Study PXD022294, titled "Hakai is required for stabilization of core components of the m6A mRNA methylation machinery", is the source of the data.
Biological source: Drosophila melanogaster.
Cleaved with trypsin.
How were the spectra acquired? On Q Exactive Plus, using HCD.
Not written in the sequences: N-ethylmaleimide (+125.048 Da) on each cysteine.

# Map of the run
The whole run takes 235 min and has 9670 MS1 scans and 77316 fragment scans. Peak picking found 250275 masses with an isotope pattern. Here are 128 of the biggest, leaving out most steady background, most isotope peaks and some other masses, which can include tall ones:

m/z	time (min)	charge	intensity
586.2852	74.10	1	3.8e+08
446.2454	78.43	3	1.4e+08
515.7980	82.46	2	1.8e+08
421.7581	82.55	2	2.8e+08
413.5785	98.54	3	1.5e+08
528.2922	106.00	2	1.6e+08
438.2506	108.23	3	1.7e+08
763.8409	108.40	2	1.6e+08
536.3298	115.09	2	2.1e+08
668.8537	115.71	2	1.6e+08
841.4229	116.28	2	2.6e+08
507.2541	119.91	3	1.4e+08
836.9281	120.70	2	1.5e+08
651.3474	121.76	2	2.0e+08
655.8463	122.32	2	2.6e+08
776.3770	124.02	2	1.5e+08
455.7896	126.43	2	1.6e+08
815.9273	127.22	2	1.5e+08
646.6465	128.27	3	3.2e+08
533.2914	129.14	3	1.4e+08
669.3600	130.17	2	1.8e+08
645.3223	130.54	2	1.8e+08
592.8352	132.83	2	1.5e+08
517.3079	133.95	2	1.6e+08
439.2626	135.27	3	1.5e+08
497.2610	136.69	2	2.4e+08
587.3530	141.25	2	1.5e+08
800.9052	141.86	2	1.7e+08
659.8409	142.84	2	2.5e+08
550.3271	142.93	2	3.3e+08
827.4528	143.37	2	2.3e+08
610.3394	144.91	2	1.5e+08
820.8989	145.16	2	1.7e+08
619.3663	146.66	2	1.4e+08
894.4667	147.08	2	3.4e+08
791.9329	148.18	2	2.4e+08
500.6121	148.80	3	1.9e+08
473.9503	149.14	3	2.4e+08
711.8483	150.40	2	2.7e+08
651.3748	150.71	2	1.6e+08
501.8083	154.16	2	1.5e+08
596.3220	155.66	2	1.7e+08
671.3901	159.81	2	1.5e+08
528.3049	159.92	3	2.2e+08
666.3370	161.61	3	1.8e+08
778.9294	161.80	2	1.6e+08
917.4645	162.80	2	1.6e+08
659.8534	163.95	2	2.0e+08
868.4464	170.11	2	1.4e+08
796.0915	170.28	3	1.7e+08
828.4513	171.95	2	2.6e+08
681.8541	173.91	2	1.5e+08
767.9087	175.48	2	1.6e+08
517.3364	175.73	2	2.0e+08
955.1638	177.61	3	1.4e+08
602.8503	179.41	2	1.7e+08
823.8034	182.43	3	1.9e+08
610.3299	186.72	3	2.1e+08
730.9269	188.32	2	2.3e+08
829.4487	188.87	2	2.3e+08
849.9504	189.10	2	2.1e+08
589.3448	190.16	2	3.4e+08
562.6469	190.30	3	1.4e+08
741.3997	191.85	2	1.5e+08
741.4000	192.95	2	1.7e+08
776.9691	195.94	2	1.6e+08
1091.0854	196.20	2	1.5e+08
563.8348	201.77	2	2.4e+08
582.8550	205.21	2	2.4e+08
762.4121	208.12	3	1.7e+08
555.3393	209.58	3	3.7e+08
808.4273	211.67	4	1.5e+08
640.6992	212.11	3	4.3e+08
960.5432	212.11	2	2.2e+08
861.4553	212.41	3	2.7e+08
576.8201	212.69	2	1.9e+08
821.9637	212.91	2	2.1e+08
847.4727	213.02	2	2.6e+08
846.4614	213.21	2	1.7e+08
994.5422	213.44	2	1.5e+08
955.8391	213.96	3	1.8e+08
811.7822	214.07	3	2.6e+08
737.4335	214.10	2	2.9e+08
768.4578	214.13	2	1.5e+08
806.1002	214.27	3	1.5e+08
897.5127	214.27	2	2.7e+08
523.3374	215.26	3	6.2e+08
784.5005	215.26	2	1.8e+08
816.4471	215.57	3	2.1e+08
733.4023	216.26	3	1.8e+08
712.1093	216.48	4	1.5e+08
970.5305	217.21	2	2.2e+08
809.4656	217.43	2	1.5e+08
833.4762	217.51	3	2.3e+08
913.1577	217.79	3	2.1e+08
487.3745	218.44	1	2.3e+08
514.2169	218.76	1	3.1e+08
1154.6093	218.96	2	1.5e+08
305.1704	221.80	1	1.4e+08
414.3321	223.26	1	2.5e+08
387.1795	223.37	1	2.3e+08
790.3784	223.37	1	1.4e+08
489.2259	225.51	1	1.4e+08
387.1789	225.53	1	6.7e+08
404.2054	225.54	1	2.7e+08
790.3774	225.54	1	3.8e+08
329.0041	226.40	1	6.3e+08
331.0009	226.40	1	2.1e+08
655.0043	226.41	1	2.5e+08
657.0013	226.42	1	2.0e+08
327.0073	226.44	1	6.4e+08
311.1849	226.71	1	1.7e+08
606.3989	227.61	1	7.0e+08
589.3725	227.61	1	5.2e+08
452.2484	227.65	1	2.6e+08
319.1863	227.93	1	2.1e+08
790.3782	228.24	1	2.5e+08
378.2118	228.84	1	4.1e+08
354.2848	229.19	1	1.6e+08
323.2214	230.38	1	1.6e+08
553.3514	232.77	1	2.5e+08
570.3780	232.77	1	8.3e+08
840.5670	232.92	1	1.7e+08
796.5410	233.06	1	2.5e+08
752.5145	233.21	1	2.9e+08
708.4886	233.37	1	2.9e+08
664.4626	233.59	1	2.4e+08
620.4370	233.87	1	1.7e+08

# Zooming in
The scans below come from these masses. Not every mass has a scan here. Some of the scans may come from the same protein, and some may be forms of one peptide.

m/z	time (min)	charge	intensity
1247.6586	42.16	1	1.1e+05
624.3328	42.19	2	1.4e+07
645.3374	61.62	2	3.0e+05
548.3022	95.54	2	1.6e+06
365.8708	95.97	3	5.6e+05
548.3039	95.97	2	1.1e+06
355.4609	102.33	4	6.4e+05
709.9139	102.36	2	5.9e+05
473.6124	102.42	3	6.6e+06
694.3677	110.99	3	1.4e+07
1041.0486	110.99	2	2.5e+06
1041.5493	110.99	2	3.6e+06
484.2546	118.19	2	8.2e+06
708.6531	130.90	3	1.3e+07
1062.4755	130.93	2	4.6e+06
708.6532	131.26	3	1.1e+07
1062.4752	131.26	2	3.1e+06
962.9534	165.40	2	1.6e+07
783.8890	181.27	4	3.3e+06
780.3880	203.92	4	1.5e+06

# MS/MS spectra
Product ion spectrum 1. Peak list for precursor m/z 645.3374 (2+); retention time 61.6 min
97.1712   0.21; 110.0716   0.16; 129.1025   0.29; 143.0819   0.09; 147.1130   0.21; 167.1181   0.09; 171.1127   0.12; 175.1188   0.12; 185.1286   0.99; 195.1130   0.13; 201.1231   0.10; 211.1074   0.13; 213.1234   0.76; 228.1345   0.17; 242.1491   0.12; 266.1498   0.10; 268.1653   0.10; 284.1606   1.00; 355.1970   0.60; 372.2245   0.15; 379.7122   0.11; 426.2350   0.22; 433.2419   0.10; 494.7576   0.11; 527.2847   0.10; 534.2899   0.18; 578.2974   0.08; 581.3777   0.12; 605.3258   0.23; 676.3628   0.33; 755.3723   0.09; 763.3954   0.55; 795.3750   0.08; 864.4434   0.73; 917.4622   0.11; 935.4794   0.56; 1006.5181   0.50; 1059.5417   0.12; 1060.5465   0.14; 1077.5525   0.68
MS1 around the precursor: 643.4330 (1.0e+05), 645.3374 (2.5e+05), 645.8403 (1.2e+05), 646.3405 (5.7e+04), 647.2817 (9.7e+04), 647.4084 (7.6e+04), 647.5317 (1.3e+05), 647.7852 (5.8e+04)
Best match: (ac)-AVAAATSAATGATGK, fairly confident, 85%
Assigned peaks:
ion	m/z
b3	284.1606
a2	185.1286
b2	213.1234
y10	864.4434
y13	1077.5525
b4	355.1970
y11	935.4794
y9	763.3954
y12	1006.5181
y8	676.3628
y1-H2O	129.1025
y7	605.3258
b5	426.2350
y1	147.1130
y6	534.2899
y13-H2O+i	1060.5465
b2-H2O	195.1130
internal VAA	242.1491
internal VA	171.1127
y13-H2O	1059.5417
y11-H2O	917.4622
y12-H2O²⁺	494.7576
b6	527.2847
y5	433.2419
b3-H2O	266.1498
internal AA	143.0819

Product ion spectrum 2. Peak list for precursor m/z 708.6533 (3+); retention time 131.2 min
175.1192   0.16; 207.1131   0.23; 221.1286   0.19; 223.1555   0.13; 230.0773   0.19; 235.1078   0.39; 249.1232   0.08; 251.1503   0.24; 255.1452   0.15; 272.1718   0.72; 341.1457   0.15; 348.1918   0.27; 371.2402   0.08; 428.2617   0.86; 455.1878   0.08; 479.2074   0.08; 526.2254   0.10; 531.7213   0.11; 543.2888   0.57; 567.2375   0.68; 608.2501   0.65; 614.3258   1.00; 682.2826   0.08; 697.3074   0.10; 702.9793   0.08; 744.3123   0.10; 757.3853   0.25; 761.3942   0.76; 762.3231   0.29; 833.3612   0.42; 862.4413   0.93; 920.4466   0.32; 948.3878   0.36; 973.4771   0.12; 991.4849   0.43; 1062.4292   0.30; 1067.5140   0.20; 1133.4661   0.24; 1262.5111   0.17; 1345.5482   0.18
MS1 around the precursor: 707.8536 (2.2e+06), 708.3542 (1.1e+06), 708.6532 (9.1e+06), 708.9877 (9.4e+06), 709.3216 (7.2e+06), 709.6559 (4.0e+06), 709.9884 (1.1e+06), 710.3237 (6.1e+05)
Best match: HLCEPGADNAETFADGVPR, confident, 99%
Assigned peaks:
ion	m/z
y6	614.3258
y8	862.4413
y4	428.2617
y7	761.3942
y2	272.1718
b10²⁺	567.2375
b4	608.2501
y5	543.2888
y9	991.4849
b7	833.3612
b8	948.3878
b9	1062.4292
b6	762.3231
b10	1133.4661
b2	251.1503
internal TF-CO	221.1286
internal DN	230.0773
b12-H2O	1345.5482
b11	1262.5111
y1	175.1192
internal PGAD	341.1457
y2-NH3	255.1452
a2	223.1555
y9-H2O	973.4771
b9²⁺	531.7213
internal PGADNA	526.2254
b6-H2O	744.3123
internal PGADN	455.1878
internal TF	249.1232
b3	479.2074
y3	371.2402
precursor-NH3³⁺	702.9793
b12²⁺	682.2826

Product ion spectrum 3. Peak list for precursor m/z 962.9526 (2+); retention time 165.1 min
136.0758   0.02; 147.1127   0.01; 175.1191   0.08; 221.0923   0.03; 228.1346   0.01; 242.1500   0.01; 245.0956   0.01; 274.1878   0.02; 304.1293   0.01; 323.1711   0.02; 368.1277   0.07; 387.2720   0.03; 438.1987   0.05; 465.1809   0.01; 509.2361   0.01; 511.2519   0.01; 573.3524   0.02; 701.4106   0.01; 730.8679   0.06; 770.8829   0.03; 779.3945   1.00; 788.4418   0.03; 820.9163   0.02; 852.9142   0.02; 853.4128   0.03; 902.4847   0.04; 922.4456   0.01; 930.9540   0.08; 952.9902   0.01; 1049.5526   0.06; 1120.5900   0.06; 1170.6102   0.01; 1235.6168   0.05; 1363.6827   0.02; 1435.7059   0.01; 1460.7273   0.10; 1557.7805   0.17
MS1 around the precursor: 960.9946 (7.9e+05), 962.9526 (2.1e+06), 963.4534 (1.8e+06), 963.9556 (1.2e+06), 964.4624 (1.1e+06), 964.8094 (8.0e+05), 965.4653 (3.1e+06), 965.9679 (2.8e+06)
Best match: YGM(ox)PPQDAFNSQWLVR, confident, 99%
Assigned peaks:
ion	m/z
y13²⁺	779.3945
y13	1557.7805
y12	1460.7273
precursor-CH4SO²⁺	930.9540
y1	175.1191
b3	368.1277
y9	1120.5900
y8	1049.5526
y12²⁺	730.8679
y10	1235.6168
internal PPQD	438.1987
y7	902.4847
y3	387.2720
y13-NH3²⁺	770.8829
y14²⁺+i	853.4128
b2	221.0923
y6	788.4418
y14²⁺	852.9142
imm(Y)	136.0758
y4	573.3524
y2	274.1878
y14-CH4SO²⁺	820.9163
y11	1363.6827
internal PPQ	323.1711
b3-CH4SO	304.1293
internal PPQDA	509.2361
y5	701.4106
b4	465.1809
internal M(ox)P	245.0956

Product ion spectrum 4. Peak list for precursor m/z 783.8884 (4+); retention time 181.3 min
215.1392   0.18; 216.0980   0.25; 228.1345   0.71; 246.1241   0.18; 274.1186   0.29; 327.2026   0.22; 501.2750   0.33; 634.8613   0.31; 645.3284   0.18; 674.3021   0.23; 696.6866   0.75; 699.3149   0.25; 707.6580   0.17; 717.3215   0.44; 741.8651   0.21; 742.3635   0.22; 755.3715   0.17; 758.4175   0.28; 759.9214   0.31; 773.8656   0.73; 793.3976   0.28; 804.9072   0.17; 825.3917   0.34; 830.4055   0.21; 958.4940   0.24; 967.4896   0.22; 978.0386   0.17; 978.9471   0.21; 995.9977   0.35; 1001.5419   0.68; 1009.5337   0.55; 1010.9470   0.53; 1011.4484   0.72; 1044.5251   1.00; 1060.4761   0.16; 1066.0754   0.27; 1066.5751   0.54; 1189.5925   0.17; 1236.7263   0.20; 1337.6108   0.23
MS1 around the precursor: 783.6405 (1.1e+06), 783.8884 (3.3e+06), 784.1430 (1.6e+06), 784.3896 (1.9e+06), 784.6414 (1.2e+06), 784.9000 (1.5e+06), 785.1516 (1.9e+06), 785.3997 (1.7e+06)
Best match: EQLM(ox)QALVDPGPDLVVCDEGHLLKNEK selected as M+1, fairly confident, 90%
Assigned peaks:
ion	m/z
y18²⁺	1044.5251
y18³⁺	696.6866
b6	717.3215
y17²⁺	995.9977
b6-H2O	699.3149
y16²⁺	967.4896
b7	830.4055
y16³⁺	645.3284
y12²⁺	755.3715
y13²⁺	804.9072

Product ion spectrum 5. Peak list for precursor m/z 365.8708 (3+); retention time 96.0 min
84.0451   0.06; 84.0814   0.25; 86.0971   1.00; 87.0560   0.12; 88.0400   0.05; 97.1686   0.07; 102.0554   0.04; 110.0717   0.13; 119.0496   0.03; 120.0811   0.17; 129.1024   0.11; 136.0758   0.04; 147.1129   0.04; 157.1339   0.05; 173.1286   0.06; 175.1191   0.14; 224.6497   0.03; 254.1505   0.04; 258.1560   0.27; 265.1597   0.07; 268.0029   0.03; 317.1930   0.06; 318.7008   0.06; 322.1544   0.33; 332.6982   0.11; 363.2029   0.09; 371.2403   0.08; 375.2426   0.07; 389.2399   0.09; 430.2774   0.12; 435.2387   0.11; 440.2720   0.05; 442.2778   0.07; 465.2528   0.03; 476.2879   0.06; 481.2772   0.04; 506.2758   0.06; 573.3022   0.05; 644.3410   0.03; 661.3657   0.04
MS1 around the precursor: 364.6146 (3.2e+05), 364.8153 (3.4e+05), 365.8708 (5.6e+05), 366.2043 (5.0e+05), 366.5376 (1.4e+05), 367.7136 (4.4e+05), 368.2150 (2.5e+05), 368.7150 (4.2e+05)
Best match: KSFLNAIM(ox)R, confident, 99%
Assigned peaks:
ion	m/z
imm(L/I)	86.0971
y2	322.1544
y2-CH4SO	258.1560
imm(K-NH3)	84.0814
imm(F)	120.0811
y1	175.1191
imm(N)	87.0560
y3	435.2387
b3	363.2029
y3-CH4SO	371.2403
y4-CH4SO	442.2778
b4	476.2879
y4	506.2758
b5-NH3	573.3022
b6	661.3657
b6-NH3	644.3410

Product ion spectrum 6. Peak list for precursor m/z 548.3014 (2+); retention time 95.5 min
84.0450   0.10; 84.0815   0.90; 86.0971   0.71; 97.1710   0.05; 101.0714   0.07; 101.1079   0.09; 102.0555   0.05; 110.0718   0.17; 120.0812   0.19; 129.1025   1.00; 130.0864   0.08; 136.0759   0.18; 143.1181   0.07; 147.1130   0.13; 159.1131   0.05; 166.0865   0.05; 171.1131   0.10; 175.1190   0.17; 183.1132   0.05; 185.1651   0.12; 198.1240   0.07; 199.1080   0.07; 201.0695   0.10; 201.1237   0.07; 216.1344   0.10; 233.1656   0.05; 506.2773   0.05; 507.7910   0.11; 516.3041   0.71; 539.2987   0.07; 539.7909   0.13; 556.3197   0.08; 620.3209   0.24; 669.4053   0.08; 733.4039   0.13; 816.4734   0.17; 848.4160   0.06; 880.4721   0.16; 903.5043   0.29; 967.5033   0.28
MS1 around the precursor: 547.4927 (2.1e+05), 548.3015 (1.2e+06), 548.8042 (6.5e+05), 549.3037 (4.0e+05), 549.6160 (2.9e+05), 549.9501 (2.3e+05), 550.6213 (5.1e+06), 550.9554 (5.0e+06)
Best match: KSFLNSIMR, tentative, 60% / KSFLNAIM(ox)R, doubtful, 30%
Assigned peaks (best match):
ion	m/z
imm(K-NH3)	84.0815
imm(L/I)	86.0971
y8	967.5033
y5	620.3209
imm(F)	120.0812
y1	175.1190
y7	880.4721
y6	733.4039
precursor-NH3²⁺	539.7909
b2	216.1344
a1	101.1079
b2-H2O	198.1240
precursor-H2O²⁺	539.2987
b2-NH3	199.1080
y4	506.2773

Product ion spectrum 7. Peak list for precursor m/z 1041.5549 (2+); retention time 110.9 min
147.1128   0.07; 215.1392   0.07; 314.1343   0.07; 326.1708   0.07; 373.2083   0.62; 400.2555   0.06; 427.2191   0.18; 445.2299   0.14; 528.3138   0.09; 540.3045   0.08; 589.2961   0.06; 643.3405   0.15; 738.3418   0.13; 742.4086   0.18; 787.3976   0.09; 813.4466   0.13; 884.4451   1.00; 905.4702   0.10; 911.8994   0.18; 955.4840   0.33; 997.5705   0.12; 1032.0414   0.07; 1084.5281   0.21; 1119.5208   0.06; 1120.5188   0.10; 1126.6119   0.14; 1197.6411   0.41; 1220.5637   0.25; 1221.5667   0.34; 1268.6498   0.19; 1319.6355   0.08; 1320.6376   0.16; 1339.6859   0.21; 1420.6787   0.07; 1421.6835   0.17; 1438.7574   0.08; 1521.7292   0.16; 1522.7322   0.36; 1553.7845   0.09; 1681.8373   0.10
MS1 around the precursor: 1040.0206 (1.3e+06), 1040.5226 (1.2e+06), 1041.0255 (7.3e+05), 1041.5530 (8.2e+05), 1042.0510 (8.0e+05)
Best match: SALKQDVAALEAPPTGGNVDK selected as M+1, fairly confident, 90%
Assigned peaks:
ion	m/z
y9	884.4451
b12	1197.6411
y10	955.4840
y14	1339.6859
y11	1084.5281
y13	1268.6498
b7	742.4086
b6	643.3405
b11	1126.6119
b8	813.4466
b10	997.5705
y18²⁺	905.4702
y17	1681.8373
b5	528.3138
y16	1553.7845
y8	787.3976
y15	1438.7574
precursor-H2O²⁺	1032.0414
y1	147.1128
b4	400.2555
y6	589.2961

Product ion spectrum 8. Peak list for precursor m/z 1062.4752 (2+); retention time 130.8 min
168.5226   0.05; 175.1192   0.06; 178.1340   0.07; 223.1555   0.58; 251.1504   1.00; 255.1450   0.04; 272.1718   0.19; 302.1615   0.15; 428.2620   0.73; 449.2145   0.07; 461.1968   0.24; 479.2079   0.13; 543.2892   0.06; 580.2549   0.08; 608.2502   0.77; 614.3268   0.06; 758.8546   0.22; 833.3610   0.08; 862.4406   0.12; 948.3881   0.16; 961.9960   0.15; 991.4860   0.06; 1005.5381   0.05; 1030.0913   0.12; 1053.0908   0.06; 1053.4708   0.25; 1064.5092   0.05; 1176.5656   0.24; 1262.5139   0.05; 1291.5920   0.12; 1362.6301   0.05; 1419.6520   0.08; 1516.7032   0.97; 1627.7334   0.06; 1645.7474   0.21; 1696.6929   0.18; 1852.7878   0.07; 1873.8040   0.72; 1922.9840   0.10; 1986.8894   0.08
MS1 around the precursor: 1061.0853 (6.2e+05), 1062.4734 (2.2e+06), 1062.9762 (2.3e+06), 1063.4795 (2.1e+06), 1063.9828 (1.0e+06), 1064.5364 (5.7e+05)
Same neutral mass as scan 2, at another charge and at about the same time. Recurring here: that scan's b11, y1, y2, y4, y5, y6, y8 and y9.
Best match: HLCEPGADNAETFADGVPR, confident, 99%
Assigned peaks:
ion	m/z
b2	251.1504
y15	1516.7032
b4	608.2502
y4	428.2620
y17	1873.8040
a2	223.1555
precursor-H2O²⁺	1053.4708
y11	1176.5656
b3-H2O	461.1968
y15²⁺	758.8546
y16	1645.7474
y2	272.1718
b15	1696.6929
b8	948.3881
b3	479.2079
y8	862.4406
y12	1291.5920
y18	1986.8894
b7	833.3610
y14	1419.6520
a4	580.2549
b17	1852.7878
y5	543.2892
y1	175.1192
y16-H2O	1627.7334
y6	614.3268
y9	991.4860
y13	1362.6301
b11	1262.5139
y2-NH3	255.1450

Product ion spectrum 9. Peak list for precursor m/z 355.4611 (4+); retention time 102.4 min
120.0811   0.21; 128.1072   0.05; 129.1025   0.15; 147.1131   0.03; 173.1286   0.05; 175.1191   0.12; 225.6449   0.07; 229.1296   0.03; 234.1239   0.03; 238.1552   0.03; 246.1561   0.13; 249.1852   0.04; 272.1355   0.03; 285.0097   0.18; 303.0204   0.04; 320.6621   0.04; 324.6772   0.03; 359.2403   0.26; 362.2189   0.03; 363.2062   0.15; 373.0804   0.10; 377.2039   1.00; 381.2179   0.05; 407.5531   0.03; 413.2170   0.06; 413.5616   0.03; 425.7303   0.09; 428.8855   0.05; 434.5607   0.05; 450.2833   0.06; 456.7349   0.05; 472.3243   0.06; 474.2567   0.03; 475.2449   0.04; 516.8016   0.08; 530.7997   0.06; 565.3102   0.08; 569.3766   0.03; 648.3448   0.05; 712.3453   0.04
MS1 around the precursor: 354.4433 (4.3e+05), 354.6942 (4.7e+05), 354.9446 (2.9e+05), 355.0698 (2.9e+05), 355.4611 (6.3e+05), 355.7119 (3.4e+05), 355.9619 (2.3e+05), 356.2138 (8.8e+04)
Best match: RDDRPLPPLLAR, confident, 99%
Assigned peaks:
ion	m/z
b6²⁺	377.2039
y3	359.2403
y2	246.1561
y1	175.1191
b7²⁺	425.7303
y4	472.3243
b9²⁺	530.7997
b5²⁺	320.6621
b8²⁺	474.2567
y5	569.3766
b2	272.1355
y2-NH3	229.1296

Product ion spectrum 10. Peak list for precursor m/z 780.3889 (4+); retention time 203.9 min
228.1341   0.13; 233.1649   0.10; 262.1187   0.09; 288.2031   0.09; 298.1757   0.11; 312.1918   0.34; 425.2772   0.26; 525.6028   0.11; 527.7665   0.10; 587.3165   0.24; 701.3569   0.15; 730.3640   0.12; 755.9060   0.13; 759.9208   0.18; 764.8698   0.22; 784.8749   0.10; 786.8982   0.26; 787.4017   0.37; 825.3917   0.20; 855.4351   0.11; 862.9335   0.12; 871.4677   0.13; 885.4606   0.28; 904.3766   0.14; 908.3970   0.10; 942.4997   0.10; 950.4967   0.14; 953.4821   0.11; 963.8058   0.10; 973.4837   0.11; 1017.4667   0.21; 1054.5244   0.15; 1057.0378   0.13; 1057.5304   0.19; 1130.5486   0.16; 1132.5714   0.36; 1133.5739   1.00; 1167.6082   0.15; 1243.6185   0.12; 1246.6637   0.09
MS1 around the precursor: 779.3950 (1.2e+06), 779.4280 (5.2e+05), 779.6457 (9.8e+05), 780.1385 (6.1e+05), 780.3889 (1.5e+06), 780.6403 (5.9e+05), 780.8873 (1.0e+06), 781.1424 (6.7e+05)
Best match: VQEFEHINGYYSMPELILKPCEPVR selected as M+2, tentative, 55%
Assigned peaks:
ion	m/z
b17-NH3²⁺	1017.4667
y6	825.3917
y12²⁺	759.9208
b15-NH3²⁺	904.3766
y15²⁺	950.4967
b2	228.1341
y7	953.4821
y23³⁺	963.8058

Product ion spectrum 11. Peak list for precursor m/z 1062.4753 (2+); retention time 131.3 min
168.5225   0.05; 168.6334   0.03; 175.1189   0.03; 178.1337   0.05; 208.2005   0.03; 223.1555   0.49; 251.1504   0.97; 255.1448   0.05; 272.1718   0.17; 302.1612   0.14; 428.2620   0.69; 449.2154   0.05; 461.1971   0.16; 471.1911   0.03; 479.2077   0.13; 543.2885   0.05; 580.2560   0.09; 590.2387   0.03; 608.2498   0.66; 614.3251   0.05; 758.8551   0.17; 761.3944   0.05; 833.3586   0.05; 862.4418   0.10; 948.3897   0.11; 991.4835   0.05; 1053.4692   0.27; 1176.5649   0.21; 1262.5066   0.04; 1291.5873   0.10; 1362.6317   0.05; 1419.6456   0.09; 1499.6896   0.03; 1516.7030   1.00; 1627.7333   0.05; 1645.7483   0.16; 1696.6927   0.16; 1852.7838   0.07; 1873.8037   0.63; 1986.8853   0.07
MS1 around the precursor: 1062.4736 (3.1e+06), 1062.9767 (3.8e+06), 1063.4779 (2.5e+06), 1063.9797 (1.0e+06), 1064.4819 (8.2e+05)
Same precursor as scan 8 and at about the same time. Shared peaks include that scan's y12, y13, y14, y15, y15²⁺, y16, y17 and y18.
Best match: HLCEPGADNAETFADGVPR, confident, 99%
Assigned peaks:
ion	m/z
y15	1516.7030
b2	251.1504
y4	428.2620
b4	608.2498
y17	1873.8037
a2	223.1555
precursor-H2O²⁺	1053.4692
y11	1176.5649
y2	272.1718
y15²⁺	758.8551
b3-H2O	461.1971
b15	1696.6927
y16	1645.7483
b3	479.2077
b8	948.3897
y12	1291.5873
y8	862.4418
a4	580.2560
y14	1419.6456
y18	1986.8853
b17	1852.7838
b7	833.3586
y13	1362.6317
y5	543.2885
y6	614.3251
y7	761.3944
y9	991.4835
y2-NH3	255.1448
y16-H2O	1627.7333
b11	1262.5066
y1	175.1189
y15-NH3	1499.6896
b4-H2O	590.2387
internal LCE	471.1911

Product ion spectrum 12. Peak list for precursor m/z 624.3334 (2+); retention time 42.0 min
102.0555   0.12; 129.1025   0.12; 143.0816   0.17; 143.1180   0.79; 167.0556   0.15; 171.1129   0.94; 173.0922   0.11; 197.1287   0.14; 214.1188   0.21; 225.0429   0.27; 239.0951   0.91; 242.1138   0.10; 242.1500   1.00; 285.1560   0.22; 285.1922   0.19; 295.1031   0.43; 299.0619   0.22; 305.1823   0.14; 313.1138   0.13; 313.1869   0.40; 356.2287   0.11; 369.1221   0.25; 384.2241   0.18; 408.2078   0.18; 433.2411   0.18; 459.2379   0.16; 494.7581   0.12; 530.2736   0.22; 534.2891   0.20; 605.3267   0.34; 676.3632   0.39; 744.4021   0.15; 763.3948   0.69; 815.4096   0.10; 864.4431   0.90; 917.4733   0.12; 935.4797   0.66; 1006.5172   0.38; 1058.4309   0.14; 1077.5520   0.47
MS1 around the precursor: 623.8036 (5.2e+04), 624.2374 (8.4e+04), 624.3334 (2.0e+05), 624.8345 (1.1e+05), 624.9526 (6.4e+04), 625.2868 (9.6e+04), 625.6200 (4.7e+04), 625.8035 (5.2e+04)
Relative to scan 1, this peptide measures about 42.01 Da lighter. Shared peaks include that scan's y6, y7, y8, y9, y10, y11, y12 and y13. Shifted by that mass: that scan's b2 to 171.1129, b3 to 242.1500, b4 to 313.1869, b5 to 384.2241.
Best match: AVAAATSAATGATGK, confident, 99%
Assigned peaks:
ion	m/z
b3	242.1500
b2	171.1129
y10	864.4431
a2	143.1180
y9	763.3948
y11	935.4797
y13	1077.5520
b4	313.1869
y8	676.3632
y12	1006.5172
y7	605.3267
y13-H2O²⁺	530.2736
internal AAA	214.1188
y6	534.2891
a4	285.1922
b5	384.2241
y5	433.2411
internal AA	143.0816
y11-H2O²⁺	459.2379
y3	305.1823
y11-H2O	917.4733
y1-H2O	129.1025
y12-H2O²⁺	494.7581
internal AT	173.0922
a5	356.2287

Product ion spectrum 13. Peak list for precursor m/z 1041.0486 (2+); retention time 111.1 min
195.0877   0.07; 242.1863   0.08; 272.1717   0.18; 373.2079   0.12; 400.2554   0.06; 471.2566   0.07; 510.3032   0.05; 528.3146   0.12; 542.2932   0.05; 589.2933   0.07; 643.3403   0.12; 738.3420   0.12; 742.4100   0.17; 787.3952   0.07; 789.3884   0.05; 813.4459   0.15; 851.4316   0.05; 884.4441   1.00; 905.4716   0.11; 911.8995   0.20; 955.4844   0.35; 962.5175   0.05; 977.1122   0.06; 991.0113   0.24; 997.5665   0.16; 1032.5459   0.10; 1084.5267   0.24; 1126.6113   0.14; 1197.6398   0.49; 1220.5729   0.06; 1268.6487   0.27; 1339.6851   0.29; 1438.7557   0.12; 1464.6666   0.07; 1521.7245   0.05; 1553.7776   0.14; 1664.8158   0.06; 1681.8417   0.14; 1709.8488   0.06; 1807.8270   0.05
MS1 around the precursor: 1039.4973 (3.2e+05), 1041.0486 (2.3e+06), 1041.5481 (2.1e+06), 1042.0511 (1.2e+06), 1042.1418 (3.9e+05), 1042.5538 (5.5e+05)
Best match: SALKQDVAALEAPPTGGNVDK, confident, 99%
Assigned peaks:
ion	m/z
y9	884.4441
b12	1197.6398
y10	955.4844
y14	1339.6851
y13	1268.6487
y11	1084.5267
b7	742.4100
b10	997.5665
b8	813.4459
b11	1126.6113
y16	1553.7776
y17	1681.8417
b6	643.3403
b5	528.3146
y15	1438.7557
y18²⁺	905.4716
internal LK	242.1863
y8	787.3952
y6	589.2933
internal KQDV	471.2566
y17-NH3	1664.8158
b4	400.2554
b5-H2O	510.3032

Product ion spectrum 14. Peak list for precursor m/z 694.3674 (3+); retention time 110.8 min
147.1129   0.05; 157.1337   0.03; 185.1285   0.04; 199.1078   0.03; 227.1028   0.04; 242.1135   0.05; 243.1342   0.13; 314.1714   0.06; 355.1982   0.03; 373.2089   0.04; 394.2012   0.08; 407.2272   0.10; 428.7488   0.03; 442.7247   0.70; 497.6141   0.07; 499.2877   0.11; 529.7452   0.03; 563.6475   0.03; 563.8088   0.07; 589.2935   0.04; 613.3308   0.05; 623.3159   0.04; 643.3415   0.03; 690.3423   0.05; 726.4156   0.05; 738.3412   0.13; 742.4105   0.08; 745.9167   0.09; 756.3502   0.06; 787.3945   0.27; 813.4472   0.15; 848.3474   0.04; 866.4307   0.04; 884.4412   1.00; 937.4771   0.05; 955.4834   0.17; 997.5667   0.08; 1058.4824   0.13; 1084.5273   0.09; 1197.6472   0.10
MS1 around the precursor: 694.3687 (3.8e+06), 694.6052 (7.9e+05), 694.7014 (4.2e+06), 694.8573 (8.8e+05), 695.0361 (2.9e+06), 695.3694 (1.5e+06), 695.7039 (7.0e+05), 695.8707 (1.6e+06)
The same neutral mass as scan 13, in a different charge state and at about the same time. The peaks in common include scan 13's b8, b10, b12, y6, y8, y9, y10 and y11.
Best match: SALKQDVAALEAPPTGGNVDK, confident, 99%
Assigned peaks:
ion	m/z
y9	884.4412
y9²⁺	442.7247
y8	787.3945
y10	955.4834
b8	813.4472
internal LE	243.1342
b10²⁺	499.2877
b8²⁺	407.2272
b12	1197.6472
y11	1084.5273
y8²⁺	394.2012
b10	997.5667
b7	742.4105
b11²⁺	563.8088
internal ALE	314.1714
y7	690.3423
y1	147.1129
y10-H2O	937.4771
y9-H2O	866.4307
internal AL	185.1285
y6	589.2935
internal AL-CO	157.1337
internal PT	199.1078
b6	643.3415

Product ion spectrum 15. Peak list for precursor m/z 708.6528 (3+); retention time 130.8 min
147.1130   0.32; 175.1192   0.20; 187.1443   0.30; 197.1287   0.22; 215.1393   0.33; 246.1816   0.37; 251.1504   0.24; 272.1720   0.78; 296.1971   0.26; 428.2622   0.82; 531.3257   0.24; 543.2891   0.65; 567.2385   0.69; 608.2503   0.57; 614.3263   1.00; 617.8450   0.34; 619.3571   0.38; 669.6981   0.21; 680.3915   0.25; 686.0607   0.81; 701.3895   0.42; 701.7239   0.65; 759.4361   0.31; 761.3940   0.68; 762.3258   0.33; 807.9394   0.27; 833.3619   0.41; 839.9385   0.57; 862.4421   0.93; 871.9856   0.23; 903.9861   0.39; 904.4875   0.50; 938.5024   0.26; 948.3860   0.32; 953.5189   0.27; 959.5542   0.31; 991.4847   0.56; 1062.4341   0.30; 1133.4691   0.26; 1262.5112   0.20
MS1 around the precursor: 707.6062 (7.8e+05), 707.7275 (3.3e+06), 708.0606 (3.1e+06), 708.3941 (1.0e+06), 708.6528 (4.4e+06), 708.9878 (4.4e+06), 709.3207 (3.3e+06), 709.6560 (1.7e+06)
The same neutral mass as scan 11, in a different charge state and at about the same time. Recurring here: that scan's y1, y2, y4, y5, y6, y7, y8 and y9.
Best match: HLCEPGADNAETFADGVPR, confident, 99%
Assigned peaks:
ion	m/z
y6	614.3263
y8	862.4421
y4	428.2622
y2	272.1720
b10²⁺	567.2385
y7	761.3940
y5	543.2891
b4	608.2503
y9	991.4847
b7	833.3619
b6	762.3258
b8	948.3860
b9	1062.4341
b10	1133.4691
b2	251.1504
internal VP	197.1287
b11	1262.5112
y1	175.1192

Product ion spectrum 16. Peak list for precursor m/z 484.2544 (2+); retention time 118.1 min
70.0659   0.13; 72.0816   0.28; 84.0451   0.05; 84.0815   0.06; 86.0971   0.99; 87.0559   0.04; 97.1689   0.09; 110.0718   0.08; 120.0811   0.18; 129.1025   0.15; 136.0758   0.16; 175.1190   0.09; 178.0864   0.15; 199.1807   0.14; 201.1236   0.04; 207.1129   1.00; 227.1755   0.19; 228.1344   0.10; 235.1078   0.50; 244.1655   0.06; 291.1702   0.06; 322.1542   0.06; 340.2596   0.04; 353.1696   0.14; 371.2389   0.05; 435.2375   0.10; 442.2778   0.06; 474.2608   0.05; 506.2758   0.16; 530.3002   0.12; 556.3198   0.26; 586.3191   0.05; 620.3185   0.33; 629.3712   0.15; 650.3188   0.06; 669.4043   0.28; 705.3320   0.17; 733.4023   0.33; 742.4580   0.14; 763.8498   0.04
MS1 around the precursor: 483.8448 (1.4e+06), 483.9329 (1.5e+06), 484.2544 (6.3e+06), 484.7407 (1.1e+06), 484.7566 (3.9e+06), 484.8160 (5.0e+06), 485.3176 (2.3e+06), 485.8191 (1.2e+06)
Compared with scan 5, the neutral mass is about 128.10 Da lighter. Recurring here: that scan's y1, y2, y3 and y4. Shifted by that mass: scan 5's b3 to 235.1078 (b2 here).
Best match: SFLNAIM(ox)R, confident, 98%
Assigned peaks:
ion	m/z
a2	207.1129
imm(L/I)	86.0971
b2	235.1078
y6	733.4023
y5	620.3185
y6-CH4SO	669.4043
y5-CH4SO	556.3198
imm(F)	120.0811
y4	506.2758
internal LN	228.1344
y3	435.2375
y1	175.1190
y2	322.1542
y4-CH4SO	442.2778
y3-CH4SO	371.2389
imm(N)	87.0559

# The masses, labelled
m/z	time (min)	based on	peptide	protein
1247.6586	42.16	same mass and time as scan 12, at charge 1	AVAAATSAATGATGK	Mi-2
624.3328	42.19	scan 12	AVAAATSAATGATGK	Mi-2
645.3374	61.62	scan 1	(ac)-AVAAATSAATGATGK	Mi-2
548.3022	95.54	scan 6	KSFLNSIMR (uncertain)	-
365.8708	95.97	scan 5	KSFLNAIM(ox)R	Mi-2
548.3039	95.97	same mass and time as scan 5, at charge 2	KSFLNAIM(ox)R	Mi-2
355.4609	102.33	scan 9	RDDRPLPPLLAR	Mi-2
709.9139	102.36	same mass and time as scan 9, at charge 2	RDDRPLPPLLAR	Mi-2
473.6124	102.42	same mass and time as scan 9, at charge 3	RDDRPLPPLLAR	Mi-2
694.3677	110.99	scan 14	SALKQDVAALEAPPTGGNVDK	Mi-2
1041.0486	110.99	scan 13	SALKQDVAALEAPPTGGNVDK	Mi-2
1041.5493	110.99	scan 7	SALKQDVAALEAPPTGGNVDK selected as M+1	Mi-2
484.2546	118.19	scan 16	SFLNAIM(ox)R	Mi-2
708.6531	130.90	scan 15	HLCEPGADNAETFADGVPR	Mi-2
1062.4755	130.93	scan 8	HLCEPGADNAETFADGVPR	Mi-2
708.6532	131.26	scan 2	HLCEPGADNAETFADGVPR	Mi-2
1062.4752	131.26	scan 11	HLCEPGADNAETFADGVPR	Mi-2
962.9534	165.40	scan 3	YGM(ox)PPQDAFNSQWLVR	Mi-2
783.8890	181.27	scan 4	EQLM(ox)QALVDPGPDLVVCDEGHLLKNEK selected as M+1	XNP
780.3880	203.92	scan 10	VQEFEHINGYYSMPELILKPCEPVR selected as M+2 (uncertain)	Mi-2, if the peptide is right

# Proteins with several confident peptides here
- Scans 1, 2, 3, 5, 7, 8, 9, 11, 12, 13, 14, 15 and 16: 7 peptides of Chromodomain-helicase-DNA-binding protein Mi-2 homolog (Mi-2, O97159). These scans cover residues 1390-1401, 1417-1441, 1461-1479, 1526-1546 and 1700-1714 of its 1982 residues. Scan 10 may belong here too.